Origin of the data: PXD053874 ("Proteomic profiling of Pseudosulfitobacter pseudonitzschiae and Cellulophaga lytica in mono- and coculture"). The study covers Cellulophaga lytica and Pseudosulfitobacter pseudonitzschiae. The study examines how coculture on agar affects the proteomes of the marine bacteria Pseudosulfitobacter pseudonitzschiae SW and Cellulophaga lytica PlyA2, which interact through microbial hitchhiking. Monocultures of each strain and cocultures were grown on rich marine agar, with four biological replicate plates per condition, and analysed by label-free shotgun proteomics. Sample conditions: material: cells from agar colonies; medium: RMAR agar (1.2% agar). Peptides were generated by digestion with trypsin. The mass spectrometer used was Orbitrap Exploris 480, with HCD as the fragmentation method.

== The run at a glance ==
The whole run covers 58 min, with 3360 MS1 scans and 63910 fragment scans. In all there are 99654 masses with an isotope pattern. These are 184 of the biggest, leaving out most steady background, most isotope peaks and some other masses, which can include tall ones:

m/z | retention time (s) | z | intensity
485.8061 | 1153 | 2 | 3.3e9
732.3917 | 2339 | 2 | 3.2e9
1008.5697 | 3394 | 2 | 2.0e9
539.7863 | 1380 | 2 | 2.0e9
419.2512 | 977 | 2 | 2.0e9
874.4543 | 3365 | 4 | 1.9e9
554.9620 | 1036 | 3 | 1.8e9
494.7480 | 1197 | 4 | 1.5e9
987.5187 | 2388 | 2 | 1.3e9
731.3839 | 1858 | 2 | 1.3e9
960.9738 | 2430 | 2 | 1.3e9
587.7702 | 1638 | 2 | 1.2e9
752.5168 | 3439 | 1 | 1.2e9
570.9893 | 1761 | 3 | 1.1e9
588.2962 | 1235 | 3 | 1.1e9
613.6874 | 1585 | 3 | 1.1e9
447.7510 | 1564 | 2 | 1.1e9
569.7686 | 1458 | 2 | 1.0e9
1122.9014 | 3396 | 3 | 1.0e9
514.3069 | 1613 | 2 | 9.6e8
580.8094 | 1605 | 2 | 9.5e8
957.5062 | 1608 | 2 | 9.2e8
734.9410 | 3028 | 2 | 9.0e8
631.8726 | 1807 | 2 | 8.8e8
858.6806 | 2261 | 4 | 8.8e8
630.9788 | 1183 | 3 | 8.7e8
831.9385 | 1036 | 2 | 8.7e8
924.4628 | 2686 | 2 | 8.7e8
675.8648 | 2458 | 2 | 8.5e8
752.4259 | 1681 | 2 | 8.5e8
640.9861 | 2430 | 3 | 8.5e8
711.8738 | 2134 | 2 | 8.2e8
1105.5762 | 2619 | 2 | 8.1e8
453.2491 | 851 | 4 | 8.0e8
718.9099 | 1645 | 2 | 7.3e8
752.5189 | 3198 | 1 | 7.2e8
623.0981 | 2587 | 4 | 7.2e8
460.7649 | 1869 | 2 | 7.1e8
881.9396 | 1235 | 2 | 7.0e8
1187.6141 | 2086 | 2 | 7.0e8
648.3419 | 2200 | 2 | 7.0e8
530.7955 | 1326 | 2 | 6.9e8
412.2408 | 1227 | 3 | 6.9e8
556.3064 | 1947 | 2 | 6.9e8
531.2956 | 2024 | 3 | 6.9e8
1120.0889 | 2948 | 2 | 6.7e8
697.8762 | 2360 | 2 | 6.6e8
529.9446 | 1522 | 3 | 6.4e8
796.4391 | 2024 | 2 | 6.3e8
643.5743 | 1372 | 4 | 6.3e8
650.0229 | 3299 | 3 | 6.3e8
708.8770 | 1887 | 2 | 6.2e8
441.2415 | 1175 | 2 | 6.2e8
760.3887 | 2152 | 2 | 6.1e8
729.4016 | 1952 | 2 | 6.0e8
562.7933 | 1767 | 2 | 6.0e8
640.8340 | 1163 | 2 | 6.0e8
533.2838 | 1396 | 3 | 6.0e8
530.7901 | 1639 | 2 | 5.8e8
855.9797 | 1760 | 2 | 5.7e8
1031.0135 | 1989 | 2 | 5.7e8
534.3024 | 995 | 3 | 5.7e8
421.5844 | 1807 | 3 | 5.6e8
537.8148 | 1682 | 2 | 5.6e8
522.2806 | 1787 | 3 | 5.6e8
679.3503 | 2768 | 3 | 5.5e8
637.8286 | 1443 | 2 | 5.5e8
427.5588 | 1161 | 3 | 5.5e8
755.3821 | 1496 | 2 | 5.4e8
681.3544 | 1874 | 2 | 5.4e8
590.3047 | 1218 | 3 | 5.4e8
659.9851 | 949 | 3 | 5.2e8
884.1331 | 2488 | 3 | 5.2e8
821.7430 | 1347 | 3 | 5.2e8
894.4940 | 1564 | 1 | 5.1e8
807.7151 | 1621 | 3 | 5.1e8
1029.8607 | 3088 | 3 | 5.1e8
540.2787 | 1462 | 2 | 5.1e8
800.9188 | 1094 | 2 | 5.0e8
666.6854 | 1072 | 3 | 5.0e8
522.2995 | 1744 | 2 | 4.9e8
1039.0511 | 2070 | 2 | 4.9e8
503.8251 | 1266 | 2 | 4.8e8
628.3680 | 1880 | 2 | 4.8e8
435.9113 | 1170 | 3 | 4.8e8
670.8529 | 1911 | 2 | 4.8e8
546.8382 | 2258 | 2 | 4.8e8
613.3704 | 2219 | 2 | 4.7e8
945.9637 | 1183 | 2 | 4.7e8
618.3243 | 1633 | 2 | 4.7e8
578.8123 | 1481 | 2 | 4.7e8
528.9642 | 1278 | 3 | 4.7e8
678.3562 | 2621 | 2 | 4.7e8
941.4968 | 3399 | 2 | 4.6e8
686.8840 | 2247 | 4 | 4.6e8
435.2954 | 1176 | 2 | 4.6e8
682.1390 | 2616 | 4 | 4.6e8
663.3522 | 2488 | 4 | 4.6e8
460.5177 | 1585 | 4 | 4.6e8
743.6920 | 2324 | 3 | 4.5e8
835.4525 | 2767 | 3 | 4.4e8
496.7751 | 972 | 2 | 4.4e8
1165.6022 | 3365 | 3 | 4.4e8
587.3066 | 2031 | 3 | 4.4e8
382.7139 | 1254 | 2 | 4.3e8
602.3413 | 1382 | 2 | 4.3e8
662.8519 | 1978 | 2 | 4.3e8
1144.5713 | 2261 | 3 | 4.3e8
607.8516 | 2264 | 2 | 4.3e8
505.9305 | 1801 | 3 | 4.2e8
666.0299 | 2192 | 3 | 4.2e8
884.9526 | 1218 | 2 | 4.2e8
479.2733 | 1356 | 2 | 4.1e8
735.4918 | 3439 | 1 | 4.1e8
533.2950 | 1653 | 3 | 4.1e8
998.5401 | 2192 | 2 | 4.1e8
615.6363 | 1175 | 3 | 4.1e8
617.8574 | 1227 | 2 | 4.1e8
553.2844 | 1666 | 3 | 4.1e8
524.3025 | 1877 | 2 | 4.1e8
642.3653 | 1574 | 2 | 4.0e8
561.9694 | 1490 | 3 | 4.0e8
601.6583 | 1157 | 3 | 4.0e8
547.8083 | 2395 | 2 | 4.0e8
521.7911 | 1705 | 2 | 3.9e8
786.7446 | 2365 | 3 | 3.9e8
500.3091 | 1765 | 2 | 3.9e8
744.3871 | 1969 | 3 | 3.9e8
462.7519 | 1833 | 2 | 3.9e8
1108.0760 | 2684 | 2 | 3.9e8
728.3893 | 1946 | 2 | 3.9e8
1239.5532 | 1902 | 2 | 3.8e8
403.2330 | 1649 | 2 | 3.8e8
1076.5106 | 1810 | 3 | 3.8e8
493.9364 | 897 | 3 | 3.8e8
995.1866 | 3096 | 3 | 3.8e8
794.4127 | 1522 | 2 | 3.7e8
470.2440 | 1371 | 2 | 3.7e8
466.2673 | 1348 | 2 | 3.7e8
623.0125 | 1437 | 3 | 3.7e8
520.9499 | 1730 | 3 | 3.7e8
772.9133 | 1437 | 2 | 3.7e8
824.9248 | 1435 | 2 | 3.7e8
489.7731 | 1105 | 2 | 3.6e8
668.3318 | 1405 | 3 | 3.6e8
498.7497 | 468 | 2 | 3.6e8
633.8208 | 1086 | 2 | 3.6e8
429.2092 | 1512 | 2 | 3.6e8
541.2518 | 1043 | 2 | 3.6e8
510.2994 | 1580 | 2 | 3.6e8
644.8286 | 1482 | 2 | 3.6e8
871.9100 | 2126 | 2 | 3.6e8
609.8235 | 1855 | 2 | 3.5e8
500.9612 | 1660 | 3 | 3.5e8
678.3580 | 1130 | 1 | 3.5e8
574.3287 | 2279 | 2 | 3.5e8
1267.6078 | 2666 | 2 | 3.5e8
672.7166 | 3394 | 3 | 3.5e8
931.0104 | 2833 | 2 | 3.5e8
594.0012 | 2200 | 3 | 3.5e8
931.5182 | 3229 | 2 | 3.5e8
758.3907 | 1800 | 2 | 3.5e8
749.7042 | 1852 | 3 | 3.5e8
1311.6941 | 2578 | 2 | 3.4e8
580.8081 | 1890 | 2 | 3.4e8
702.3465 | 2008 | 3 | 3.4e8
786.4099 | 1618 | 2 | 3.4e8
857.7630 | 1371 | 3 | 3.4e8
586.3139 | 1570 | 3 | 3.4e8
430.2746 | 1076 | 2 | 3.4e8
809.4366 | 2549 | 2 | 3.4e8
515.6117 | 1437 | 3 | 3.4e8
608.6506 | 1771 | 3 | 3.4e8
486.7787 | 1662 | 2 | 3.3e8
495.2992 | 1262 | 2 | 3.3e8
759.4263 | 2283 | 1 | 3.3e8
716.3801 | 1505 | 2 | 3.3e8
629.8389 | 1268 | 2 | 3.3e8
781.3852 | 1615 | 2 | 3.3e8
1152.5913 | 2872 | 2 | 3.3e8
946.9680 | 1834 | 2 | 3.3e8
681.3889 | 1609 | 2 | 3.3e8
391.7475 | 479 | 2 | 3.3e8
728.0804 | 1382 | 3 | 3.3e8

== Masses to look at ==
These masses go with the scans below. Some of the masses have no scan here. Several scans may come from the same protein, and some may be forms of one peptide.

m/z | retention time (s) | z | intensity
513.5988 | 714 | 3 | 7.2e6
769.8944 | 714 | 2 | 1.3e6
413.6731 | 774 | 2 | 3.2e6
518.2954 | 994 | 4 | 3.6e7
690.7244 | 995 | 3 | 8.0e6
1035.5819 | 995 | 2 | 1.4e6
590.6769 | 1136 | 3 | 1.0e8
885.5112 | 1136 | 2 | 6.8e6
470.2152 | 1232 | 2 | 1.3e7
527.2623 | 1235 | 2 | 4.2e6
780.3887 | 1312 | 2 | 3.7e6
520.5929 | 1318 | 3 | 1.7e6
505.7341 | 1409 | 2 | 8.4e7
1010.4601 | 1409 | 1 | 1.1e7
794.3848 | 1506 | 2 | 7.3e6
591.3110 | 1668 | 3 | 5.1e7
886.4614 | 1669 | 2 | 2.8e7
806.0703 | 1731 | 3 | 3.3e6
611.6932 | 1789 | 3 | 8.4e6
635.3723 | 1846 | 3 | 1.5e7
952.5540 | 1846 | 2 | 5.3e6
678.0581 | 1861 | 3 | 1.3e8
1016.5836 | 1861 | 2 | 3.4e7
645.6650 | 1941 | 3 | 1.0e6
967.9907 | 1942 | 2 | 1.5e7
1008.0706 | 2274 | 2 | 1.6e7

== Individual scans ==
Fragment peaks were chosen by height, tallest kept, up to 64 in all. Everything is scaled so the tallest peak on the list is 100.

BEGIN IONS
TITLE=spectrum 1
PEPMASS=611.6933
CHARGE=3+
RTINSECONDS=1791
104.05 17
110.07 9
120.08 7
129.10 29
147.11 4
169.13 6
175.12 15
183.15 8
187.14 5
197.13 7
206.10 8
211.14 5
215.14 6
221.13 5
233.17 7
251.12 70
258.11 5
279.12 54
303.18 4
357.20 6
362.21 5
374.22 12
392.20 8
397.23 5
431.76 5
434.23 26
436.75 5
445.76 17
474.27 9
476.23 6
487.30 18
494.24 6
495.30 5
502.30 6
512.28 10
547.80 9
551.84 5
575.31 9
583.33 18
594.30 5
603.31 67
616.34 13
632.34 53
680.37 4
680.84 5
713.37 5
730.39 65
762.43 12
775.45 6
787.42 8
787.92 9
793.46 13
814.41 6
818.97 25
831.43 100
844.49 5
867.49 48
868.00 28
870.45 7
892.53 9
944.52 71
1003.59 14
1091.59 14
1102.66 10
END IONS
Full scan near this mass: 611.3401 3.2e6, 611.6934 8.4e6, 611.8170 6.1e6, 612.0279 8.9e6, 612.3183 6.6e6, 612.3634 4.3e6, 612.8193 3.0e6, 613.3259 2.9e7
Ions assigned:
175.12  y1+
474.27  y4+
575.31  y5+
632.34  y6+
844.49  y8+
762.43  y14++
818.97  y15++
197.13  b2+
892.53  b8+
495.30  b9++
1102.66  b10+
551.84  b10++
357.20  y7-H2O++
169.13  a2+
Sequences that fit: {"VPLLRPESPIVGTGLER": "99%"}
From: DNA-directed RNA polymerase subunit beta (rpoB, F0RA30)

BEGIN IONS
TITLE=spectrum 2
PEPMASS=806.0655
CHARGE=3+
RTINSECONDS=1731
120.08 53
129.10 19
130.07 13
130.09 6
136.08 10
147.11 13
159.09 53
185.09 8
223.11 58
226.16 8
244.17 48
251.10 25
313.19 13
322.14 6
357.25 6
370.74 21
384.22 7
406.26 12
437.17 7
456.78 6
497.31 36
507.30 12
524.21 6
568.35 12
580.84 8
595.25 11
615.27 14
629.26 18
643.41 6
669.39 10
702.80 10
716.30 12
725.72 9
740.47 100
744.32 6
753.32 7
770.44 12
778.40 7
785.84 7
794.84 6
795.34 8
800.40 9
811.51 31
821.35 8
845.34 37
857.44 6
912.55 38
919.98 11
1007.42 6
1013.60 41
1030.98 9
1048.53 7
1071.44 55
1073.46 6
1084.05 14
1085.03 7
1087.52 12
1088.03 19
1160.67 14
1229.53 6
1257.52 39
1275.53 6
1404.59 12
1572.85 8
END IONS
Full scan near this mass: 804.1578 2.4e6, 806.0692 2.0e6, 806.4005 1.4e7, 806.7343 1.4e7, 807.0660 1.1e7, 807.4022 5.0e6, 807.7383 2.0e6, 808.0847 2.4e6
Ions assigned:
147.11  y1+
857.44  b7+
129.10  y1-H2O+
130.09  y1-NH3+
1085.03  y18-NH3++
800.40  precursor-NH3+++
120.08  immonium F
136.08  immonium Y
Sequences that fit: {"TEEERLVSFEEDSKTYNLVK": "60%"}
From: DNA-directed RNA polymerase subunit beta (rpoB, F0RA30), if the peptide is right

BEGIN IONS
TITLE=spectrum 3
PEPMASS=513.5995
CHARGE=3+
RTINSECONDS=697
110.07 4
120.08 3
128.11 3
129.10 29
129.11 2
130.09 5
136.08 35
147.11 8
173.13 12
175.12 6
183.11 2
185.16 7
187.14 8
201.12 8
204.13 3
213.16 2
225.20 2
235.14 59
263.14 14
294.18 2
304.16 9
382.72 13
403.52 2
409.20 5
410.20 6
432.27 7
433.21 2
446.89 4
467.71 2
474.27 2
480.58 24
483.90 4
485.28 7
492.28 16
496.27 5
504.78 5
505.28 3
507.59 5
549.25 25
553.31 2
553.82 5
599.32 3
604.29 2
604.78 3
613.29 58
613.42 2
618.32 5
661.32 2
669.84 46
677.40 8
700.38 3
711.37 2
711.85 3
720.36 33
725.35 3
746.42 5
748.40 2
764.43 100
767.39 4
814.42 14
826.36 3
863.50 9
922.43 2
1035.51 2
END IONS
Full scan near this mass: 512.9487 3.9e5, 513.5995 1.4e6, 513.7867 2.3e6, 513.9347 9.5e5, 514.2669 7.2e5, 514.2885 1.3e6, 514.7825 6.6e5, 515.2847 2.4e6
Ions assigned:
175.12  y1+
304.16  y2+
433.21  y3+
410.20  y6++
467.71  y7++
549.25  y8++
613.29  y9++
409.20  y9+++
669.84  y10++
446.89  y10+++
720.36  y11++
480.58  y11+++
201.12  b2+
618.32  b10++
604.29  y9-H2O++
604.78  y9-NH3++
661.32  y10-NH3++
711.85  y11-NH3++
183.11  b2-H2O+
294.18  b5-H2O++
173.13  a2+
507.59  precursor-H2O+++
129.11  immonium R
136.08  immonium Y
Sequences that fit: {"VTIKYDRTEEER": "99%"}
From: DNA-directed RNA polymerase subunit beta (rpoB, F0RA30)
Likely also present: YVSGKPTFK (2+, m/z 513.79): y1+ 147.11, b2+ 263.14, y4+ 492.28, y6+ 677.40, y7+ 764.43, y8+ 863.50

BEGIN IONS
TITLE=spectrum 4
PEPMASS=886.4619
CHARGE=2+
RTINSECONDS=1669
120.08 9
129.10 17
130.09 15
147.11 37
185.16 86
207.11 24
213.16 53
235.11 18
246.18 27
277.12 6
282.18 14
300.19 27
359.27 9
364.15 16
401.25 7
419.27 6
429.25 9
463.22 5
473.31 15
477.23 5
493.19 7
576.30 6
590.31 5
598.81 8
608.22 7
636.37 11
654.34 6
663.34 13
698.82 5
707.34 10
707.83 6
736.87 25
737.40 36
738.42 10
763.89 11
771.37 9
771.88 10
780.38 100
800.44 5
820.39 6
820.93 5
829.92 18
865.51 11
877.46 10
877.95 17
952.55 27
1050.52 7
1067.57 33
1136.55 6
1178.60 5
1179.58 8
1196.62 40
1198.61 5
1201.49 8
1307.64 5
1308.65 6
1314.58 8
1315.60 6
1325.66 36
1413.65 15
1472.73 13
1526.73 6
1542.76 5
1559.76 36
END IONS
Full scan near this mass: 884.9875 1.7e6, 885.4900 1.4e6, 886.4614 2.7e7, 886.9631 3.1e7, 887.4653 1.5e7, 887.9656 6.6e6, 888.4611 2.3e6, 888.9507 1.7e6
Ions assigned:
147.11  y1+
246.18  y2+
359.27  y3+
473.31  y4+
636.37  y5+
865.51  y7+
952.55  y8+
1067.57  y9+
1196.62  y10+
598.81  y10++
1325.66  y11+
663.34  y11++
1472.73  y12+
736.87  y12++
1559.76  y13+
780.38  y13++
829.92  y14++
213.16  b2+
300.19  b3+
576.30  b5+
1136.55  b10+
1413.65  b12+
707.34  b12++
1526.73  b13+
129.10  y1-H2O+
130.09  y1-NH3+
1178.60  y10-H2O+
1179.58  y10-NH3+
1307.64  y11-H2O+
1308.65  y11-NH3+
654.34  y11-H2O++
771.37  y13-H2O++
771.88  y13-NH3++
282.18  b3-H2O+
429.25  b4-H2O+
698.82  b12-NH3++
185.16  a2+
877.46  precursor-H2O++
877.95  precursor-NH3++
207.11  internal SF-CO
235.11  internal SF
277.12  internal FE
364.15  internal SFE
463.22  internal VSFE
493.19  internal SFEE
120.08  immonium F
Sequences that fit: {"LVSFEEDSKTYNLVK": "99%"}
From: DNA-directed RNA polymerase subunit beta (rpoB, F0RA30)

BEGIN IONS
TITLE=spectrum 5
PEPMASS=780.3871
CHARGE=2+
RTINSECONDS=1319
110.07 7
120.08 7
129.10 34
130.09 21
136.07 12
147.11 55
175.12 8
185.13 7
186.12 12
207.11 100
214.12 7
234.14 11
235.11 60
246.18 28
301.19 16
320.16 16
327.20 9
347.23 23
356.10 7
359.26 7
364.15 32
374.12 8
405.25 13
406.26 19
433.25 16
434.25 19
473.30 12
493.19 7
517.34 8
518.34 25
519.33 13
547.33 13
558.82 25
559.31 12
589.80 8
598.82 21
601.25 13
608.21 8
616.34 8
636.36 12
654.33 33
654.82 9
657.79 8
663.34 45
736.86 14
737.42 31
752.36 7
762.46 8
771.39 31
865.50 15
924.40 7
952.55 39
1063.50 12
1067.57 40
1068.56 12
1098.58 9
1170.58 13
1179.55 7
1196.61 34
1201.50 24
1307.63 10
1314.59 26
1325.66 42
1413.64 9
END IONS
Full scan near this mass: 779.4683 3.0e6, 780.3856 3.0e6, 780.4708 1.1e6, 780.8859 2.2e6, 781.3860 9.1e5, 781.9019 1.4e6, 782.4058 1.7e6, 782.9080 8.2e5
Against scan 4, this peptide measures about 212.15 Da lighter. Recurring here: that scan's y7+, y8+, y9+, y10+, y10++, y11+, y11++ and y12++. Shifted by that mass, divided by the ion's charge: that scan's b5+ to 364.15 (b3+ here), b10+ to 924.40 (b8+ here), b12+ to 1201.50 (b10+ here), b12++ to 601.25 (b10++ here), b13+ to 1314.59 (b11+ here).
Ions assigned:
147.11  y1+
246.18  y2+
359.26  y3+
473.30  y4+
636.36  y5+
737.42  y6+
865.50  y7+
952.55  y8+
1067.57  y9+
1196.61  y10+
598.82  y10++
1325.66  y11+
663.34  y11++
736.86  y12++
235.11  b2+
364.15  b3+
493.19  b4+
608.21  b5+
924.40  b8+
1201.50  b10+
601.25  b10++
1314.59  b11+
657.79  b11++
1413.64  b12+
129.10  y1-H2O+
130.09  y1-NH3+
589.80  y10-H2O++
1307.63  y11-H2O+
654.33  y11-H2O++
654.82  y11-NH3++
207.11  a2+
771.39  precursor-H2O++
327.20  internal NLV
374.12  internal EED
120.08  immonium F
136.07  immonium Y
Sequences that fit: {"SFEEDSKTYNLVK": "99%"}
From: DNA-directed RNA polymerase subunit beta (rpoB, F0RA30)

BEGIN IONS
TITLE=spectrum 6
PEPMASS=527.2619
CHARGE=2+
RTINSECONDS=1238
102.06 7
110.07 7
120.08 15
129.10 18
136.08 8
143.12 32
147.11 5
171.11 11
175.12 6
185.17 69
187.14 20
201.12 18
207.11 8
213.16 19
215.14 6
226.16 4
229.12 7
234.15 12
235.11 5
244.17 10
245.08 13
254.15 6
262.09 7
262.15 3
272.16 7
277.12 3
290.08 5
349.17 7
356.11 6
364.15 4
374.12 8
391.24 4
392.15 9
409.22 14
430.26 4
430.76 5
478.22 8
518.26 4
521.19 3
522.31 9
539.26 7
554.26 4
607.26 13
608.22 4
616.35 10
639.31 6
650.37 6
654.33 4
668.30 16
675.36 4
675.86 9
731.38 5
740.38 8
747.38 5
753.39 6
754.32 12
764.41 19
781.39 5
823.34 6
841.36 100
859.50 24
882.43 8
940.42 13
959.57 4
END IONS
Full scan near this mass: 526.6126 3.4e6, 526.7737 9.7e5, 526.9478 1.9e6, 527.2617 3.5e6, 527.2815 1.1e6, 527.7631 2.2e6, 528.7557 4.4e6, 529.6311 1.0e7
Against scan 4, the neutral mass is about 718.40 Da lighter. The peaks in common include scan 4's b2+ and y1+. Shifted by that mass: scan 4's y8+ to 234.15 (y2+ here), y9+ to 349.17 (y3+ here), y10+ to 478.22 (y4+ here), y11+ to 607.26 (y5+ here), y12+ to 754.32 (y6+ here).
Ions assigned:
147.11  y1+
234.15  y2+
349.17  y3+
478.22  y4+
607.26  y5+
754.32  y6+
841.36  y7+
940.42  y8+
213.16  b2+
129.10  y1-H2O+
823.34  y7-H2O+
185.17  a2+
356.11  internal EED-H2O
364.15  internal SFE
374.12  internal EED
521.19  internal FEED
102.06  immonium E
120.08  immonium F
Sequences that fit: {"LVSFEEDSK": "99%"}
From: DNA-directed RNA polymerase subunit beta (rpoB, F0RA30)

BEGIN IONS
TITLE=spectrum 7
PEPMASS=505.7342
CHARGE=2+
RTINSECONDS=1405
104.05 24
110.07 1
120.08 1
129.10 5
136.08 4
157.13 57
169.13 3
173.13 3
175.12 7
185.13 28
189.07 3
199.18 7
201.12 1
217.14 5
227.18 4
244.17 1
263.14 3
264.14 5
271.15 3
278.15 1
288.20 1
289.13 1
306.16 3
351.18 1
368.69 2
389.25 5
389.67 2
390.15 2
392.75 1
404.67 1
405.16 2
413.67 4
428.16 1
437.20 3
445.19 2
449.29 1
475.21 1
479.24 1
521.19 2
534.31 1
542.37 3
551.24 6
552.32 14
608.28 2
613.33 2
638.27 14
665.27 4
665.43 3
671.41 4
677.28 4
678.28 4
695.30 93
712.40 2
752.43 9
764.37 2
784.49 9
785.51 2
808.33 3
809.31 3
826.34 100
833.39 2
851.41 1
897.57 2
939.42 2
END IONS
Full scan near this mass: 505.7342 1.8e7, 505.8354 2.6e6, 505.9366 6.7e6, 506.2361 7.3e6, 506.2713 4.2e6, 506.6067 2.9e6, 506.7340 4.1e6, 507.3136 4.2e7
Ions assigned:
175.12  y1+
306.16  y2+
437.20  y3+
551.24  y4+
638.27  y5+
695.30  y6+
826.34  y7+
413.67  y7++
939.42  y8+
185.13  b2+
289.13  y2-NH3+
677.28  y6-H2O+
678.28  y6-NH3+
808.33  y7-H2O+
809.31  y7-NH3+
404.67  y7-H2O++
157.13  a2+
189.07  internal MG
390.15  internal MGSN
104.05  immonium M
Sequences that fit: {"ALMGSNMMR": "99%"}
From: DNA-directed RNA polymerase subunit beta (rpoB, F0RA30)
Likely also present: VNHQEGVSLYTIR (3+, m/z 505.94): y2+ 288.20, b3+ 351.18, y3+ 389.25, b4+ 479.24, y4+ 552.32, b5+ 608.28, y6+ 752.43, b7+ 764.37, b8+ 851.41

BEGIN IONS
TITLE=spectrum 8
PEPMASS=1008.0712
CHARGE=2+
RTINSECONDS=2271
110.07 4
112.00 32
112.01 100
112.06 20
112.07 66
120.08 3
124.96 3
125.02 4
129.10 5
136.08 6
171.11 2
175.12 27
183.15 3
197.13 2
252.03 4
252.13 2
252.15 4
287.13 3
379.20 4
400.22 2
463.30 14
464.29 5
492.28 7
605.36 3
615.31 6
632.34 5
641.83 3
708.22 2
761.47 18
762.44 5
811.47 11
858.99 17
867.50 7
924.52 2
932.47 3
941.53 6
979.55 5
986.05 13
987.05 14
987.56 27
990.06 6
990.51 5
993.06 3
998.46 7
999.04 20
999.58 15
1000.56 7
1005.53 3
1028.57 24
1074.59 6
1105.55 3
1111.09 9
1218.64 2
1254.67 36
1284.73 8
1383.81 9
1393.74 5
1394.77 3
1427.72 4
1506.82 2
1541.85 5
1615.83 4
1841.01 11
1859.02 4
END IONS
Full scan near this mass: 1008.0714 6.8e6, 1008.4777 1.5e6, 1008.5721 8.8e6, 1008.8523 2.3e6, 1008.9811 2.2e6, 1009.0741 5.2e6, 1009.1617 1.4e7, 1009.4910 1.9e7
Against scan 1, this peptide measures about 182.07 Da heavier. Recurring here: that scan's y1+ and y6+. Shifted by that mass: scan 1's b2+ to 379.20 (b4+ here), b8+ to 1074.59 (b10+ here), b10+ to 1284.73 (b12+ here).
Ions assigned:
175.12  y1+
632.34  y6+
941.53  y9+
1028.57  y10+
1254.67  y12+
867.50  y16++
379.20  b4+
492.28  b5+
605.36  b6+
761.47  b7+
987.56  b9+
1074.59  b10+
1284.73  b12+
1383.81  b13+
1841.01  b18+
287.13  y2-NH3+
400.22  y3-NH3+
615.31  y6-NH3+
924.52  y9-NH3+
1393.74  y13-NH3+
1506.82  y14-NH3+
858.99  y16-NH3++
Sequences that fit: {"[-17.0265]-QAVPLLRPESPIVGTGLER": "99%"}
From: DNA-directed RNA polymerase subunit beta (rpoB, F0RA30)

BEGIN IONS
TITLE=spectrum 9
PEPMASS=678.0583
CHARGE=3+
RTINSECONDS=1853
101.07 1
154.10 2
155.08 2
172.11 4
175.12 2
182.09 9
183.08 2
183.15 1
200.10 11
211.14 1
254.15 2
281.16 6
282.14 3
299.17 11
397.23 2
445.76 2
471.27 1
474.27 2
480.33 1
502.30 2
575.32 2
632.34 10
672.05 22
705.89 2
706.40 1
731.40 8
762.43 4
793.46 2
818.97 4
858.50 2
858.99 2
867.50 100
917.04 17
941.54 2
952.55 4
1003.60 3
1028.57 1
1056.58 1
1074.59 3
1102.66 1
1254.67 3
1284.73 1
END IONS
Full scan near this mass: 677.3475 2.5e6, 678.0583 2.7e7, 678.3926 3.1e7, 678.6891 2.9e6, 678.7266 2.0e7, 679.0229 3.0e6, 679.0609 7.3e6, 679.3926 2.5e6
Relative to scan 8, this peptide measures about 17.03 Da heavier. Recurring here: scan 8's y1+, y6+, y9+, y10+, y12+ and y16++.
Ions assigned:
175.12  y1+
474.27  y4+
575.32  y5+
632.34  y6+
731.40  y7+
941.54  y9+
471.27  y9++
1028.57  y10+
1254.67  y12+
705.89  y13++
762.43  y14++
818.97  y15++
867.50  y16++
917.04  y17++
952.55  y18++
200.10  b2+
299.17  b3+
858.50  y16-H2O++
858.99  y16-NH3++
182.09  b2-H2O+
183.08  b2-NH3+
281.16  b3-H2O+
282.14  b3-NH3+
1074.59  b10-NH3+
1284.73  b12-NH3+
101.07  a1+
172.11  a2+
672.05  precursor-H2O+++
183.15  internal PL-CO
211.14  internal PL
Sequences that fit: {"QAVPLLRPESPIVGTGLER": "99%"}
From: DNA-directed RNA polymerase subunit beta (rpoB, F0RA30)

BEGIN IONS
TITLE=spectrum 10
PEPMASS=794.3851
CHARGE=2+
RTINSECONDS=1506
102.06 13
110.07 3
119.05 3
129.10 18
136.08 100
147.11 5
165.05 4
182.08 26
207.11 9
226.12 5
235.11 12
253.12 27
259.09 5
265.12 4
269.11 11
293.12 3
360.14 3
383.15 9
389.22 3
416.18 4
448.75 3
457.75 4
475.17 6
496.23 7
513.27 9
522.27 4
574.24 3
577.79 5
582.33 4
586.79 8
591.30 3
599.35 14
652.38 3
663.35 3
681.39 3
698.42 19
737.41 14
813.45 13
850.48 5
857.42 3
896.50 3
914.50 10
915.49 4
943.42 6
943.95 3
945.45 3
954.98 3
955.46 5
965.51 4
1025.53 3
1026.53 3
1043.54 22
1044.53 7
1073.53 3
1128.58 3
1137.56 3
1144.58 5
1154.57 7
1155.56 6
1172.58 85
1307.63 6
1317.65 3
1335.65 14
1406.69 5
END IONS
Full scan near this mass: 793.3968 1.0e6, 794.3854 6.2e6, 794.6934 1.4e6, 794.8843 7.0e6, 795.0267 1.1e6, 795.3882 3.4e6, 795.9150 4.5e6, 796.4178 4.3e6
Ions assigned:
182.08  y1+
253.12  y2+
416.18  y3+
599.35  b6+
698.42  b7+
813.45  b8+
914.50  b9+
457.75  b9++
1043.54  b10+
522.27  b10++
1172.58  b11+
586.79  b11++
1335.65  b12+
1406.69  b13+
235.11  y2-H2O+
582.33  b6-NH3+
681.39  b7-NH3+
448.75  b9-H2O++
1025.53  b10-H2O+
513.27  b10-H2O++
1154.57  b11-H2O+
1155.56  b11-NH3+
577.79  b11-H2O++
1144.58  a11+
259.09  internal EE
265.12  internal EY-CO
293.12  internal EY
360.14  internal TEE
475.17  internal DTEE
102.06  immonium E
136.08  immonium Y
1026.53  b10-H2O+ isotope
Sequences that fit: {"KVTNGVVDTEEYAY": "99%"}
From: DNA-directed RNA polymerase subunit beta (rpoB, F0RA30)

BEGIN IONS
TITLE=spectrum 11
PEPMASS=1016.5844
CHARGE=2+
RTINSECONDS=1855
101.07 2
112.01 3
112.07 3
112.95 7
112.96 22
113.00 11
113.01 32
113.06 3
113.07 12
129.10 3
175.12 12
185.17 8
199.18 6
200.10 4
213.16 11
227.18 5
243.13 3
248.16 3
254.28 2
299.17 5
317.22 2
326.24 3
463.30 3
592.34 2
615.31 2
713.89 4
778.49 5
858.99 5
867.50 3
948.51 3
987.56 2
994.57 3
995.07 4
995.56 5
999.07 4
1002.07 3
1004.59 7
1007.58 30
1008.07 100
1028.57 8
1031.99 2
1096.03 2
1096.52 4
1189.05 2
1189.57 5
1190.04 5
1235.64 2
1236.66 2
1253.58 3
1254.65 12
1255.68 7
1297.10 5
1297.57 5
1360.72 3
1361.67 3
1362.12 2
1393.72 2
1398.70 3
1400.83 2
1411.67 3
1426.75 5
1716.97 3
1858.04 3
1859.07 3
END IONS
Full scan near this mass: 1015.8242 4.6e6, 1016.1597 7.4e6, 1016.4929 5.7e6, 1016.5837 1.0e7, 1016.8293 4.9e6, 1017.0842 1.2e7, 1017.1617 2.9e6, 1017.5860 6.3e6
The same neutral mass as scan 9, in a different charge state and at about the same time. Recurring here: scan 9's b2+, b3+, y1+, y10+ and y16++.
Ions assigned:
175.12  y1+
1028.57  y10+
867.50  y16++
200.10  b2+
299.17  b3+
778.49  b7+
1004.59  b9+
1400.83  b13+
1858.04  b18+
615.31  y6-NH3+
1236.66  y12-H2O+
1716.97  y16-NH3+
858.99  y16-NH3++
987.56  b9-NH3+
101.07  a1+
1007.58  precursor-H2O++
1008.07  precursor-NH3++
185.17  internal IV-CO
199.18  internal LL-CO
213.16  internal IV
227.18  internal LL
243.13  internal LE
Sequences that fit: {"QAVPLLRPESPIVGTGLER": "90%"}
From: DNA-directed RNA polymerase subunit beta (rpoB, F0RA30)

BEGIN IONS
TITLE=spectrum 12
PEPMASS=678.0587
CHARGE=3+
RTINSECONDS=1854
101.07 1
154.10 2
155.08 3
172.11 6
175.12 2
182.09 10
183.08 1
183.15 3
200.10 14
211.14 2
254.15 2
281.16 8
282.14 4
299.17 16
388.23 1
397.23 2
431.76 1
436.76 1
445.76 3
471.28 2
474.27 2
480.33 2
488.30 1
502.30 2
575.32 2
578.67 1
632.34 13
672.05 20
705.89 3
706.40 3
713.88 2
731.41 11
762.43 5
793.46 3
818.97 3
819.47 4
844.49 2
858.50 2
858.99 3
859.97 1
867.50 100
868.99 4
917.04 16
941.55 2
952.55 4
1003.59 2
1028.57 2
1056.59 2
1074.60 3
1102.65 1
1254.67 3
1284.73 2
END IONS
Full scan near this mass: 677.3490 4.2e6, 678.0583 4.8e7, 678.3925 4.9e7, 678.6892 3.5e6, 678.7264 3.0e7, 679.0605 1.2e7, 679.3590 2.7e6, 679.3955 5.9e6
The same neutral mass as scan 11, at another charge and at about the same time. The peaks in common include that scan's b2+, b3+, y1+, y10+ and y16++.
Ions assigned:
175.12  y1+
474.27  y4+
575.32  y5+
632.34  y6+
731.41  y7+
844.49  y8+
941.55  y9+
471.28  y9++
1028.57  y10+
1254.67  y12+
705.89  y13++
762.43  y14++
818.97  y15++
867.50  y16++
578.67  y16+++
917.04  y17++
952.55  y18++
200.10  b2+
299.17  b3+
858.50  y16-H2O++
858.99  y16-NH3++
182.09  b2-H2O+
183.08  b2-NH3+
281.16  b3-H2O+
282.14  b3-NH3+
1074.60  b10-NH3+
1284.73  b12-NH3+
101.07  a1+
172.11  a2+
672.05  precursor-H2O+++
183.15  internal PL-CO
211.14  internal PL
480.33  internal PLLR
819.47  y15++ isotope
Sequences that fit: {"QAVPLLRPESPIVGTGLER": "99%"}
From: DNA-directed RNA polymerase subunit beta (rpoB, F0RA30)

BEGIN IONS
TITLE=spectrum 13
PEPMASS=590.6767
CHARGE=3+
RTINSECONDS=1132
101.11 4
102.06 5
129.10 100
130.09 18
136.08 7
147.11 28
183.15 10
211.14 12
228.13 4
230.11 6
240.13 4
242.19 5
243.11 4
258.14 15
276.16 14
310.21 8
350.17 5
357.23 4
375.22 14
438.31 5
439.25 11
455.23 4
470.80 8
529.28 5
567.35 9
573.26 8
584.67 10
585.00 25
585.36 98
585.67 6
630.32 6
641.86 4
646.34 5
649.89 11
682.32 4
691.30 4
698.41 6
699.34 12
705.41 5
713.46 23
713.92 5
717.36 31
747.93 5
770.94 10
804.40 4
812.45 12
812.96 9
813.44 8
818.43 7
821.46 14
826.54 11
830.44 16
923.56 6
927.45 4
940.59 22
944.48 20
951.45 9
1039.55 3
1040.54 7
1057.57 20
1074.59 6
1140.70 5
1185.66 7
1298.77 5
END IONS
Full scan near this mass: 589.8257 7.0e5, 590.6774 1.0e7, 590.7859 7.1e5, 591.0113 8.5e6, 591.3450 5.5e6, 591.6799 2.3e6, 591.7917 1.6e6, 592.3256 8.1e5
Ions assigned:
147.11  y1+
276.16  y2+
375.22  y3+
585.36  y5+
713.46  y6+
357.23  y6++
826.54  y7+
940.59  y8+
470.80  y8++
1140.70  y10+
1298.77  y12+
649.89  y12++
713.92  y13++
770.94  y14++
821.46  y15++
630.32  b6+
717.36  b7+
830.44  b8+
944.48  b9+
1057.57  b10+
529.28  b10++
1185.66  b11+
641.86  b12++
698.41  b13++
747.93  b14++
129.10  y1-H2O+
130.09  y1-NH3+
258.14  y2-H2O+
567.35  y5-H2O+
923.56  y8-NH3+
705.41  y13-NH3++
455.23  b4-NH3+
699.34  b7-H2O+
350.17  b7-H2O++
927.45  b9-NH3+
1039.55  b10-H2O+
1040.54  b10-NH3+
101.11  a1+
584.67  precursor-H2O+++
585.00  precursor-NH3+++
183.15  internal PI-CO
211.14  internal PI
228.13  internal IN
242.19  internal LK
243.11  internal NQ
310.21  internal PIV
438.31  internal KPIV
439.25  internal PIVE
102.06  immonium E
Sequences that fit: {"KTNQGTSINLKPIVEK": "99%"}
From: DNA-directed RNA polymerase subunit beta (rpoB, F0RA30)

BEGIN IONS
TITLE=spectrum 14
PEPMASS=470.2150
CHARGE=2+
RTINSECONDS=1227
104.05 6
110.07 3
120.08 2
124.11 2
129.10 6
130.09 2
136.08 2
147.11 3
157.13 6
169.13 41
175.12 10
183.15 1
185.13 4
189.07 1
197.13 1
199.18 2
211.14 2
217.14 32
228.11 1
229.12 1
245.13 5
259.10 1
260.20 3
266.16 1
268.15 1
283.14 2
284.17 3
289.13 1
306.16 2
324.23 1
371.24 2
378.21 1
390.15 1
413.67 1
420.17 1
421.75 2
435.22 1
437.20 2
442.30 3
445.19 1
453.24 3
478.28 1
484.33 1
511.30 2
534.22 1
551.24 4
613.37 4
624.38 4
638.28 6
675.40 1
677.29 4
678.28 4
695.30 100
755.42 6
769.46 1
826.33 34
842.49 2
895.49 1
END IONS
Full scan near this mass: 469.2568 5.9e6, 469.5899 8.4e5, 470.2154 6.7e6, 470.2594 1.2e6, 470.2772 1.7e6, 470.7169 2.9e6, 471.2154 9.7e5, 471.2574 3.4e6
Relative to scan 7, the neutral mass is about 71.04 Da lighter. Shared peaks include scan 7's y1+, y2+, y3+, y4+, y5+, y6+ and y7++.
Ions assigned:
175.12  y1+
306.16  y2+
437.20  y3+
551.24  y4+
638.28  y5+
695.30  y6+
413.67  y7++
245.13  b2+
289.13  y2-NH3+
420.17  y3-NH3+
534.22  y4-NH3+
677.29  y6-H2O+
678.28  y6-NH3+
217.14  a2+
189.07  internal MG
259.10  internal GSN
390.15  internal MGSN
104.05  immonium M
Sequences that fit: {"LMGSNMMR": "99%"}
From: DNA-directed RNA polymerase subunit beta (rpoB, F0RA30)

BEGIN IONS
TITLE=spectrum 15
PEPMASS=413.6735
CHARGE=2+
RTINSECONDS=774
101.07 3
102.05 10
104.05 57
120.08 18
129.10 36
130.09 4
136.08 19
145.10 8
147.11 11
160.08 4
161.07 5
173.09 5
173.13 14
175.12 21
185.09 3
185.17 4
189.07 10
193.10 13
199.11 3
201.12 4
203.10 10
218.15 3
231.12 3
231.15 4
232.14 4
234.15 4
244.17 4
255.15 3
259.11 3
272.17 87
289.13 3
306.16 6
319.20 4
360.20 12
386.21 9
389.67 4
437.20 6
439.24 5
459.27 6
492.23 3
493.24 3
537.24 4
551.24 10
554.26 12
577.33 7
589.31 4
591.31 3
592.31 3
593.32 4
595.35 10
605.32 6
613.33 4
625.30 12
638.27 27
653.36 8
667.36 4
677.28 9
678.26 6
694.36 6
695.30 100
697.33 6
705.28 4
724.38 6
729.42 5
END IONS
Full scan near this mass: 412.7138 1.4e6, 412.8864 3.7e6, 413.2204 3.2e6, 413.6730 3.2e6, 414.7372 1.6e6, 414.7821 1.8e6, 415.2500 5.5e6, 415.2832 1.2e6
Compared with scan 14, this peptide measures about 113.08 Da lighter. Recurring here: scan 14's y1+, y2+, y3+, y4+, y5+ and y6+.
Ions assigned:
175.12  y1+
306.16  y2+
437.20  y3+
551.24  y4+
638.27  y5+
695.30  y6+
189.07  b2+
289.13  y2-NH3+
677.28  y6-H2O+
678.26  y6-NH3+
161.07  a2+
259.11  internal GSN
104.05  immonium M
Sequences that fit: {"MGSNMMR": "99%"}
From: DNA-directed RNA polymerase subunit beta (rpoB, F0RA30)

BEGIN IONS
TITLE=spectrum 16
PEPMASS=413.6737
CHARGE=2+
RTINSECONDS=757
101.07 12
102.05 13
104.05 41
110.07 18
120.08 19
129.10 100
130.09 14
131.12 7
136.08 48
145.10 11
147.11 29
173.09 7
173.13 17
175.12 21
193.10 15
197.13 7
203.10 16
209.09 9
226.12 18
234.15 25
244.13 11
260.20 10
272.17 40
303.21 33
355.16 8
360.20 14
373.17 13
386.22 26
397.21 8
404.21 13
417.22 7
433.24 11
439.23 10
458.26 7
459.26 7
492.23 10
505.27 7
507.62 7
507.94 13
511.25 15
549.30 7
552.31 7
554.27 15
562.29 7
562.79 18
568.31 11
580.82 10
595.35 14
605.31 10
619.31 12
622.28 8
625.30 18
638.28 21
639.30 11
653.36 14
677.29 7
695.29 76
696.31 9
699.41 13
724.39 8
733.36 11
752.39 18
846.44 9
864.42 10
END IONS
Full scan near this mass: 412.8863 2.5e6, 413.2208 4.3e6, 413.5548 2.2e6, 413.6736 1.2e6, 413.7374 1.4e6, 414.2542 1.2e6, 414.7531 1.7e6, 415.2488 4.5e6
The same precursor as scan 15 and at about the same time. Shared peaks include scan 15's y1+, y5+ and y6+.
Ions assigned:
175.12  y1+
638.28  y5+
695.29  y6+
677.29  y6-H2O+
104.05  immonium M
Sequences that fit: {"MGSNMMR": "60%"}
From: DNA-directed RNA polymerase subunit beta (rpoB, F0RA30), if the peptide is right

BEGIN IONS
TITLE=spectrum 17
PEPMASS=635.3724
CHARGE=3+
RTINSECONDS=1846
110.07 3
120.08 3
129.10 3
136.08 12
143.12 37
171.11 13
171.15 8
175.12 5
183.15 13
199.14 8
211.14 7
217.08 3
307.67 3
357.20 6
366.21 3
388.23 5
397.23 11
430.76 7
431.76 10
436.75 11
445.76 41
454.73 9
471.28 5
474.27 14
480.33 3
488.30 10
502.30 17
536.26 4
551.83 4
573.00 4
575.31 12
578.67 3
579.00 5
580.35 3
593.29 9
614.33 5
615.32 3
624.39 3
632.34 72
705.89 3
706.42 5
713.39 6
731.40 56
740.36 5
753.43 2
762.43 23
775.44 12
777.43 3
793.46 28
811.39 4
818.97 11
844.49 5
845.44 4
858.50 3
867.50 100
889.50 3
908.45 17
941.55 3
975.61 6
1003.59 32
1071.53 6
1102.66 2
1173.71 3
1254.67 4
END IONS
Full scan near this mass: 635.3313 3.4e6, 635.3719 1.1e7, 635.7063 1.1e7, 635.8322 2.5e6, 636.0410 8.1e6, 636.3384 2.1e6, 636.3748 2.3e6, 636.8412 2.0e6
Compared with scan 1, the neutral mass is about 71.04 Da heavier. Shared peaks include that scan's y1+, y4+, y5+, y6+, y8+, y14++ and y15++. Shifted by that mass: that scan's b10+ to 1173.71 (b11+ here).
Ions assigned:
175.12  y1+
474.27  y4+
575.31  y5+
632.34  y6+
731.40  y7+
366.21  y7++
844.49  y8+
941.55  y9+
471.28  y9++
1254.67  y12+
705.89  y13++
762.43  y14++
818.97  y15++
867.50  y16++
578.67  y16+++
171.11  b2+
1173.71  b11+
614.33  y6-H2O+
307.67  y6-H2O++
713.39  y7-H2O+
357.20  y7-H2O++
753.43  y14-H2O++
858.50  y16-H2O++
143.12  a2+
183.15  internal PL-CO
211.14  internal PL
217.08  internal ES
480.33  internal PLLR
579.00  y16+++ isotope
Sequences that fit: {"AVPLLRPESPIVGTGLER": "99%"}
From: DNA-directed RNA polymerase subunit beta (rpoB, F0RA30)

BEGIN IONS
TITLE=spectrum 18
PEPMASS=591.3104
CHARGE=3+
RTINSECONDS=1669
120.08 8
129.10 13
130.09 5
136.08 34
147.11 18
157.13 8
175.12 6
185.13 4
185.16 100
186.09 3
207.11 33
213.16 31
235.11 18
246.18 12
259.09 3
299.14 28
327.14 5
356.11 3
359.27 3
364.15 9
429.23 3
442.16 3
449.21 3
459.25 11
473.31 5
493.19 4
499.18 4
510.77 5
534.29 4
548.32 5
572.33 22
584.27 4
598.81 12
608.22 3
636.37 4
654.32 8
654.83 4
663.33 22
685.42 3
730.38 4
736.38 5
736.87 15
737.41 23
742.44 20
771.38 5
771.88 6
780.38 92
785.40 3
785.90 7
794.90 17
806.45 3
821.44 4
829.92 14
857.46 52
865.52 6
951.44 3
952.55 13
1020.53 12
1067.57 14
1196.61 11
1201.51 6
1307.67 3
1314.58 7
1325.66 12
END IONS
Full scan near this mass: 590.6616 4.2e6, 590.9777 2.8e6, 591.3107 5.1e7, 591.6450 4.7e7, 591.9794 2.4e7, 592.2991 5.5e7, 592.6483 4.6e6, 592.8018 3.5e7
Same neutral mass as scan 4, at another charge and at about the same time. Recurring here: scan 4's y9+, y10+, y10++, y11+, y11++, y12++, y13++ and y14++.
Ions assigned:
147.11  y1+
246.18  y2+
359.27  y3+
473.31  y4+
636.37  y5+
865.52  y7+
952.55  y8+
1067.57  y9+
534.29  y9++
1196.61  y10+
598.81  y10++
1325.66  y11+
663.33  y11++
736.87  y12++
780.38  y13++
829.92  y14++
213.16  b2+
129.10  y1-H2O+
130.09  y1-NH3+
654.32  y11-H2O++
771.38  y13-H2O++
185.16  a2+
207.11  internal SF-CO
235.11  internal SF
259.09  internal EE
364.15  internal SFE
493.19  internal SFEE
120.08  immonium F
136.08  immonium Y
771.88  y13-H2O++ isotope
Sequences that fit: {"LVSFEEDSKTYNLVK": "99%"}
From: DNA-directed RNA polymerase subunit beta (rpoB, F0RA30)
Likely also present: YYDGIIFHR (2+, m/z 592.30): y1+ 175.12, b2+ 327.14, b3+ 442.16, y3+ 459.25, b4+ 499.18, y4+ 572.33, y5+ 685.42, y7+ 857.46, y8+ 1020.53

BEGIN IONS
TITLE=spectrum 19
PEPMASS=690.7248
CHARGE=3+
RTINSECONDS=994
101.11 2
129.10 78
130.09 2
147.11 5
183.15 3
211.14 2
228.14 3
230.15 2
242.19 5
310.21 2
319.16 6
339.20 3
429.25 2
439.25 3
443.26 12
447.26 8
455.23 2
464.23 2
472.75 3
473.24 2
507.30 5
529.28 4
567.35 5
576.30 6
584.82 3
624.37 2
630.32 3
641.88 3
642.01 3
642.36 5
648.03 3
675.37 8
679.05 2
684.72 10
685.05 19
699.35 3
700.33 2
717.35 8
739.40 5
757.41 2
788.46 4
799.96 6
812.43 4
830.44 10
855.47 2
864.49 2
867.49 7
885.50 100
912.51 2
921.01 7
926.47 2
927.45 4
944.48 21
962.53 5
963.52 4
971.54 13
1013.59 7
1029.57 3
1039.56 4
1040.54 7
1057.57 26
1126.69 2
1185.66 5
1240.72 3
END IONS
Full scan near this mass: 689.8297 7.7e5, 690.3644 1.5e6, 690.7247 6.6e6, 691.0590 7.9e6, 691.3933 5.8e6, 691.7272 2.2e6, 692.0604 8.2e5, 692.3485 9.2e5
Compared with scan 13, the neutral mass is about 300.14 Da heavier. The peaks in common include scan 13's b6+, b7+, b8+, b9+, b10+, b11+ and y1+. Moved by the same mass, divided by the ion's charge: that scan's y2+ to 576.30 (y5+ here), y3+ to 675.37 (y6+ here), y5+ to 885.50 (y8+ here), y6+ to 1013.59 (y9+ here), y6++ to 507.30 (y9++ here).
Ions assigned:
147.11  y1+
319.16  y3+
447.26  y4+
576.30  y5+
675.37  y6+
788.46  y7+
885.50  y8+
443.26  y8++
1013.59  y9+
507.30  y9++
1126.69  y10+
1240.72  y11+
799.96  y15++
921.01  y17++
971.54  y18++
648.03  y18+++
230.15  b2+
630.32  b6+
717.35  b7+
830.44  b8+
944.48  b9+
472.75  b9++
1057.57  b10+
1185.66  b11+
962.53  b18++
129.10  y1-H2O+
130.09  y1-NH3+
429.25  y4-H2O+
867.49  y8-H2O+
855.47  y16-NH3++
455.23  b4-NH3+
699.35  b7-H2O+
812.43  b8-H2O+
926.47  b9-H2O+
927.45  b9-NH3+
464.23  b9-NH3++
1039.56  b10-H2O+
1040.54  b10-NH3+
584.82  b11-NH3++
101.11  a1+
1029.57  a10+
684.72  precursor-H2O+++
685.05  precursor-NH3+++
183.15  internal PI-CO
211.14  internal PI
228.14  internal IN
242.19  internal LK
310.21  internal PIV
439.25  internal PIVE
567.35  internal PIVEK
624.37  internal PIVEKG
Sequences that fit: {"KTNQGTSINLKPIVEKGDK": "99%"}
From: DNA-directed RNA polymerase subunit beta (rpoB, F0RA30)

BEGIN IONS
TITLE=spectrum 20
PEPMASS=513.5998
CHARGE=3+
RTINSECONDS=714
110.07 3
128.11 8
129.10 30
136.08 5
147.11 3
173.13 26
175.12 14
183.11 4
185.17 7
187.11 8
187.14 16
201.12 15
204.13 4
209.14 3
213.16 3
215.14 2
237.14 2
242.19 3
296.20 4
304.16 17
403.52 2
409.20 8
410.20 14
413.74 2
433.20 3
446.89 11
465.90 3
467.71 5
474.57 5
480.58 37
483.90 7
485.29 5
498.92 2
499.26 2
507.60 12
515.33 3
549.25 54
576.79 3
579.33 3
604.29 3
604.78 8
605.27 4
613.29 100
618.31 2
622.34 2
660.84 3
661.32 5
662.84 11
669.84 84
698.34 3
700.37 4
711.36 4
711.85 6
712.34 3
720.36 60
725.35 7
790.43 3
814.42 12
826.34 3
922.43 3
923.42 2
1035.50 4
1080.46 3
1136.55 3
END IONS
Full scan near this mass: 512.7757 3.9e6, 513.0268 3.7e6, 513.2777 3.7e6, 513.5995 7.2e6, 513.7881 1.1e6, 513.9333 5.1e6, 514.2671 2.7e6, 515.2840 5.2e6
The same precursor as scan 3 and at about the same time. Recurring here: scan 3's y7++, y8++, y9++, y9+++, y10++, y10+++, y11++ and y11+++.
Ions assigned:
175.12  y1+
304.16  y2+
433.20  y3+
410.20  y6++
467.71  y7++
549.25  y8++
613.29  y9++
409.20  y9+++
669.84  y10++
446.89  y10+++
720.36  y11++
480.58  y11+++
201.12  b2+
1080.46  y8-NH3+
604.29  y9-H2O++
604.78  y9-NH3++
660.84  y10-H2O++
661.32  y10-NH3++
711.36  y11-H2O++
711.85  y11-NH3++
183.11  b2-H2O+
296.20  b3-H2O+
173.13  a2+
507.60  precursor-H2O+++
187.14  internal TI-CO
215.14  internal TI
242.19  internal IK
136.08  immonium Y
Sequences that fit: {"VTIKYDRTEEER": "99%"}
From: DNA-directed RNA polymerase subunit beta (rpoB, F0RA30)

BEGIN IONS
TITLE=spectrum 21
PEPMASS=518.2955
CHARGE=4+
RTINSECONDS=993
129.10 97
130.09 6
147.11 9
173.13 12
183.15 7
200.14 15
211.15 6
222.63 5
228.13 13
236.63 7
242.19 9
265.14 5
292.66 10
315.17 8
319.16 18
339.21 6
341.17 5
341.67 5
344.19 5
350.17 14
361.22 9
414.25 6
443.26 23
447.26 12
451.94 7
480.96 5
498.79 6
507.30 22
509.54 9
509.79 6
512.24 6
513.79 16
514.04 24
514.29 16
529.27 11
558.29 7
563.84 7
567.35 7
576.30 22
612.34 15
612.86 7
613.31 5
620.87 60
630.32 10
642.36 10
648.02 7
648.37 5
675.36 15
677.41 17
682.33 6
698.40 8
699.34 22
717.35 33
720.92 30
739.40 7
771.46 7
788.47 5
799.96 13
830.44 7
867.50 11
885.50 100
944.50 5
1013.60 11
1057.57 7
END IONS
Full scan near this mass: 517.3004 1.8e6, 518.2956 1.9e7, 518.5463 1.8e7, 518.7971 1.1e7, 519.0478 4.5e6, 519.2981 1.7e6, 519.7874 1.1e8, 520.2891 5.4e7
Same neutral mass as scan 19, in a different charge state and at about the same time. Recurring here: scan 19's y5+, y6+, y8+, y8++, y9+, y9++, y15++ and y18+++.
Ions assigned:
147.11  y1+
319.16  y3+
447.26  y4+
576.30  y5+
675.36  y6+
885.50  y8+
443.26  y8++
1013.60  y9+
507.30  y9++
563.84  y10++
620.87  y11++
414.25  y11+++
677.41  y12++
451.94  y12+++
720.92  y13++
480.96  y13+++
771.46  y14++
799.96  y15++
648.02  y18+++
344.19  b3+
236.63  b4++
529.27  b5+
265.14  b5++
630.32  b6+
717.35  b7+
830.44  b8+
1057.57  b10+
698.40  b13++
129.10  y1-H2O+
130.09  y1-NH3+
558.29  y5-H2O+
867.50  y8-H2O+
498.79  y9-NH3++
612.34  y11-NH3++
512.24  b5-NH3+
699.34  b7-H2O+
350.17  b7-H2O++
513.79  precursor-H2O++++
514.04  precursor-NH3++++
183.15  internal PI-CO
200.14  internal IN-CO
211.15  internal PI
228.13  internal IN
242.19  internal LK
315.17  internal SIN
567.35  internal PIVEK
514.29  precursor-NH3++++ isotope
Sequences that fit: {"KTNQGTSINLKPIVEKGDK": "99%"}
From: DNA-directed RNA polymerase subunit beta (rpoB, F0RA30)

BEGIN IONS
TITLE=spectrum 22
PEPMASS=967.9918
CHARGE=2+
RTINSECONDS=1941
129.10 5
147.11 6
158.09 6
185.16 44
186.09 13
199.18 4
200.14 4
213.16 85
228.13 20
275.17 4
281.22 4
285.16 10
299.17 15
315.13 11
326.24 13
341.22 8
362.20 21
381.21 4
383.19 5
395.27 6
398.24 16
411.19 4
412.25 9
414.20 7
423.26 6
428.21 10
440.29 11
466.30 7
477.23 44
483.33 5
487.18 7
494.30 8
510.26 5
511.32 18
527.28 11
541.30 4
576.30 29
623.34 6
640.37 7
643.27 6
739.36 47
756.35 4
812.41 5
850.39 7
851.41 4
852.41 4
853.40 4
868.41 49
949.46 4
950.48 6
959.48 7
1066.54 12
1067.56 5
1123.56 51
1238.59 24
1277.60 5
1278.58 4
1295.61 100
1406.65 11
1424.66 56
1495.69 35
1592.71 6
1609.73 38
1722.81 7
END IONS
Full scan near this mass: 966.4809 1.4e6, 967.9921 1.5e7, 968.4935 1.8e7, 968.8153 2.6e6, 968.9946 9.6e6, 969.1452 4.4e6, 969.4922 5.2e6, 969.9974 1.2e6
Ions assigned:
147.11  y1+
275.17  y2+
362.20  y3+
477.23  y4+
576.30  y5+
739.36  y6+
868.41  y7+
1066.54  y9+
1123.56  y10+
1238.59  y11+
1295.61  y12+
1424.66  y13+
1495.69  y14+
1609.73  y15+
1722.81  y16+
213.16  b2+
326.24  b3+
440.29  b4+
511.32  b5+
640.37  b6+
812.41  b8+
129.10  y1-H2O+
850.39  y7-H2O+
949.46  y8-H2O+
1277.60  y12-H2O+
1278.58  y12-NH3+
1406.65  y13-H2O+
1592.71  y15-NH3+
853.40  y16-NH3++
423.26  b4-NH3+
494.30  b5-NH3+
623.34  b6-NH3+
852.41  b9-NH3+
185.16  a2+
483.33  a5+
959.48  precursor-NH3++
158.09  internal NA-CO
186.09  internal NA
200.14  internal IN-CO
228.13  internal IN
299.17  internal INA
315.13  internal NAE
341.22  internal LIN
412.25  internal LINA
428.21  internal INAE
Sequences that fit: {"VLINAEGDGVVEYVDSQK": "99%"}
From: DNA-directed RNA polymerase subunit beta (rpoB, F0RA30)

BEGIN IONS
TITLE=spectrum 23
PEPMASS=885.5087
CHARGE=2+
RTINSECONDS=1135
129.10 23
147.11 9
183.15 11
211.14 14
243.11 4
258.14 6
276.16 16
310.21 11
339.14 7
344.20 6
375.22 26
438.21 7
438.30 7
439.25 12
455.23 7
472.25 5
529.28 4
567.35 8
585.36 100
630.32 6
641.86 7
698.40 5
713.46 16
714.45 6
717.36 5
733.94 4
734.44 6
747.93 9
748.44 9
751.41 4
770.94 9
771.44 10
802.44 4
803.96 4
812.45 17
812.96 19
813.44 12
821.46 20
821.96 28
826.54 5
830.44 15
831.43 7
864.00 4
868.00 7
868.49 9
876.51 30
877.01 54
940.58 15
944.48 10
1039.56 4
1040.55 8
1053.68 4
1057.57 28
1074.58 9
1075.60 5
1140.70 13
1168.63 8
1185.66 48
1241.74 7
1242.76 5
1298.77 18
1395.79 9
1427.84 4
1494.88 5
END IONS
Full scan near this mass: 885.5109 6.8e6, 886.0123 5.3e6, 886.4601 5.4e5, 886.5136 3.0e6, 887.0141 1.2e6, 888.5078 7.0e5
Same neutral mass as scan 13, at another charge and at about the same time. Recurring here: that scan's y5+, y6+, y7+, y8+, y10+, y12+, y14++ and y15++.
Ions assigned:
147.11  y1+
276.16  y2+
375.22  y3+
585.36  y5+
713.46  y6+
826.54  y7+
940.58  y8+
1053.68  y9+
1140.70  y10+
1241.74  y11+
1298.77  y12+
770.94  y14++
821.46  y15++
344.20  b3+
472.25  b4+
529.28  b5+
630.32  b6+
717.36  b7+
830.44  b8+
944.48  b9+
1057.57  b10+
1185.66  b11+
641.86  b12++
1395.79  b13+
698.40  b13++
1494.88  b14+
747.93  b14++
812.45  b15++
129.10  y1-H2O+
258.14  y2-H2O+
567.35  y5-H2O+
812.96  y15-NH3++
455.23  b4-NH3+
1039.56  b10-H2O+
1040.55  b10-NH3+
1168.63  b11-NH3+
803.96  b15-NH3++
802.44  a8+
876.51  precursor-H2O++
877.01  precursor-NH3++
183.15  internal PI-CO
211.14  internal PI
243.11  internal NQ
310.21  internal PIV
439.25  internal PIVE
748.44  b14++ isotope
771.44  y14++ isotope
821.96  y15++ isotope
Sequences that fit: {"KTNQGTSINLKPIVEK": "99%"}
From: DNA-directed RNA polymerase subunit beta (rpoB, F0RA30)

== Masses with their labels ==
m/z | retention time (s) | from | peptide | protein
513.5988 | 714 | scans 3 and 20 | VTIKYDRTEEER | rpoB
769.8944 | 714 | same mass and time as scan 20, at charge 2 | VTIKYDRTEEER | rpoB
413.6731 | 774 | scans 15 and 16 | MGSNMMR | rpoB
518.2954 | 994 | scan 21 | KTNQGTSINLKPIVEKGDK | rpoB
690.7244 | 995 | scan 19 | KTNQGTSINLKPIVEKGDK | rpoB
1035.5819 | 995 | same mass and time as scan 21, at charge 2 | KTNQGTSINLKPIVEKGDK | rpoB
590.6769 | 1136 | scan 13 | KTNQGTSINLKPIVEK | rpoB
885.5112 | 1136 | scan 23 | KTNQGTSINLKPIVEK | rpoB
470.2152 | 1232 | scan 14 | LMGSNMMR | rpoB
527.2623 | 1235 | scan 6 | LVSFEEDSK | rpoB
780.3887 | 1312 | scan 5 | SFEEDSKTYNLVK | rpoB
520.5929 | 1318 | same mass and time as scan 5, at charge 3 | SFEEDSKTYNLVK | rpoB
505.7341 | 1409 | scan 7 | ALMGSNMMR | rpoB
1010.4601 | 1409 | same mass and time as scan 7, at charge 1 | ALMGSNMMR | rpoB
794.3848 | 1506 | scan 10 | KVTNGVVDTEEYAY | rpoB
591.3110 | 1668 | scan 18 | LVSFEEDSKTYNLVK | rpoB
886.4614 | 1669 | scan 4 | LVSFEEDSKTYNLVK | rpoB
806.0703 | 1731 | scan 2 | TEEERLVSFEEDSKTYNLVK (uncertain) | rpoB, if the peptide is right
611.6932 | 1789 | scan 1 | VPLLRPESPIVGTGLER | rpoB
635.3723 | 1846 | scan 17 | AVPLLRPESPIVGTGLER | rpoB
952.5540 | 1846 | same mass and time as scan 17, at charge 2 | AVPLLRPESPIVGTGLER | rpoB
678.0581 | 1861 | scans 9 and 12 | QAVPLLRPESPIVGTGLER | rpoB
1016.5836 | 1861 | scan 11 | QAVPLLRPESPIVGTGLER | rpoB
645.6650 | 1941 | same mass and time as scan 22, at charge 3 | VLINAEGDGVVEYVDSQK | rpoB
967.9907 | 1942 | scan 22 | VLINAEGDGVVEYVDSQK | rpoB
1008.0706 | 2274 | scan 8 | [-17.0265]-QAVPLLRPESPIVGTGLER | rpoB

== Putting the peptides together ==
- Scans 1, 3, 4, 5, 6, 7, 8, 9, 10, 11, 12, 13, 14, 15, 17, 18, 19, 20, 21, 22 and 23: 14 peptides of DNA-directed RNA polymerase subunit beta (rpoB, F0RA30). These scans cover residues 553-566, 640-667, 675-719 and 722-740 of its 1269 residues. Scans 2 and 16 may belong here too.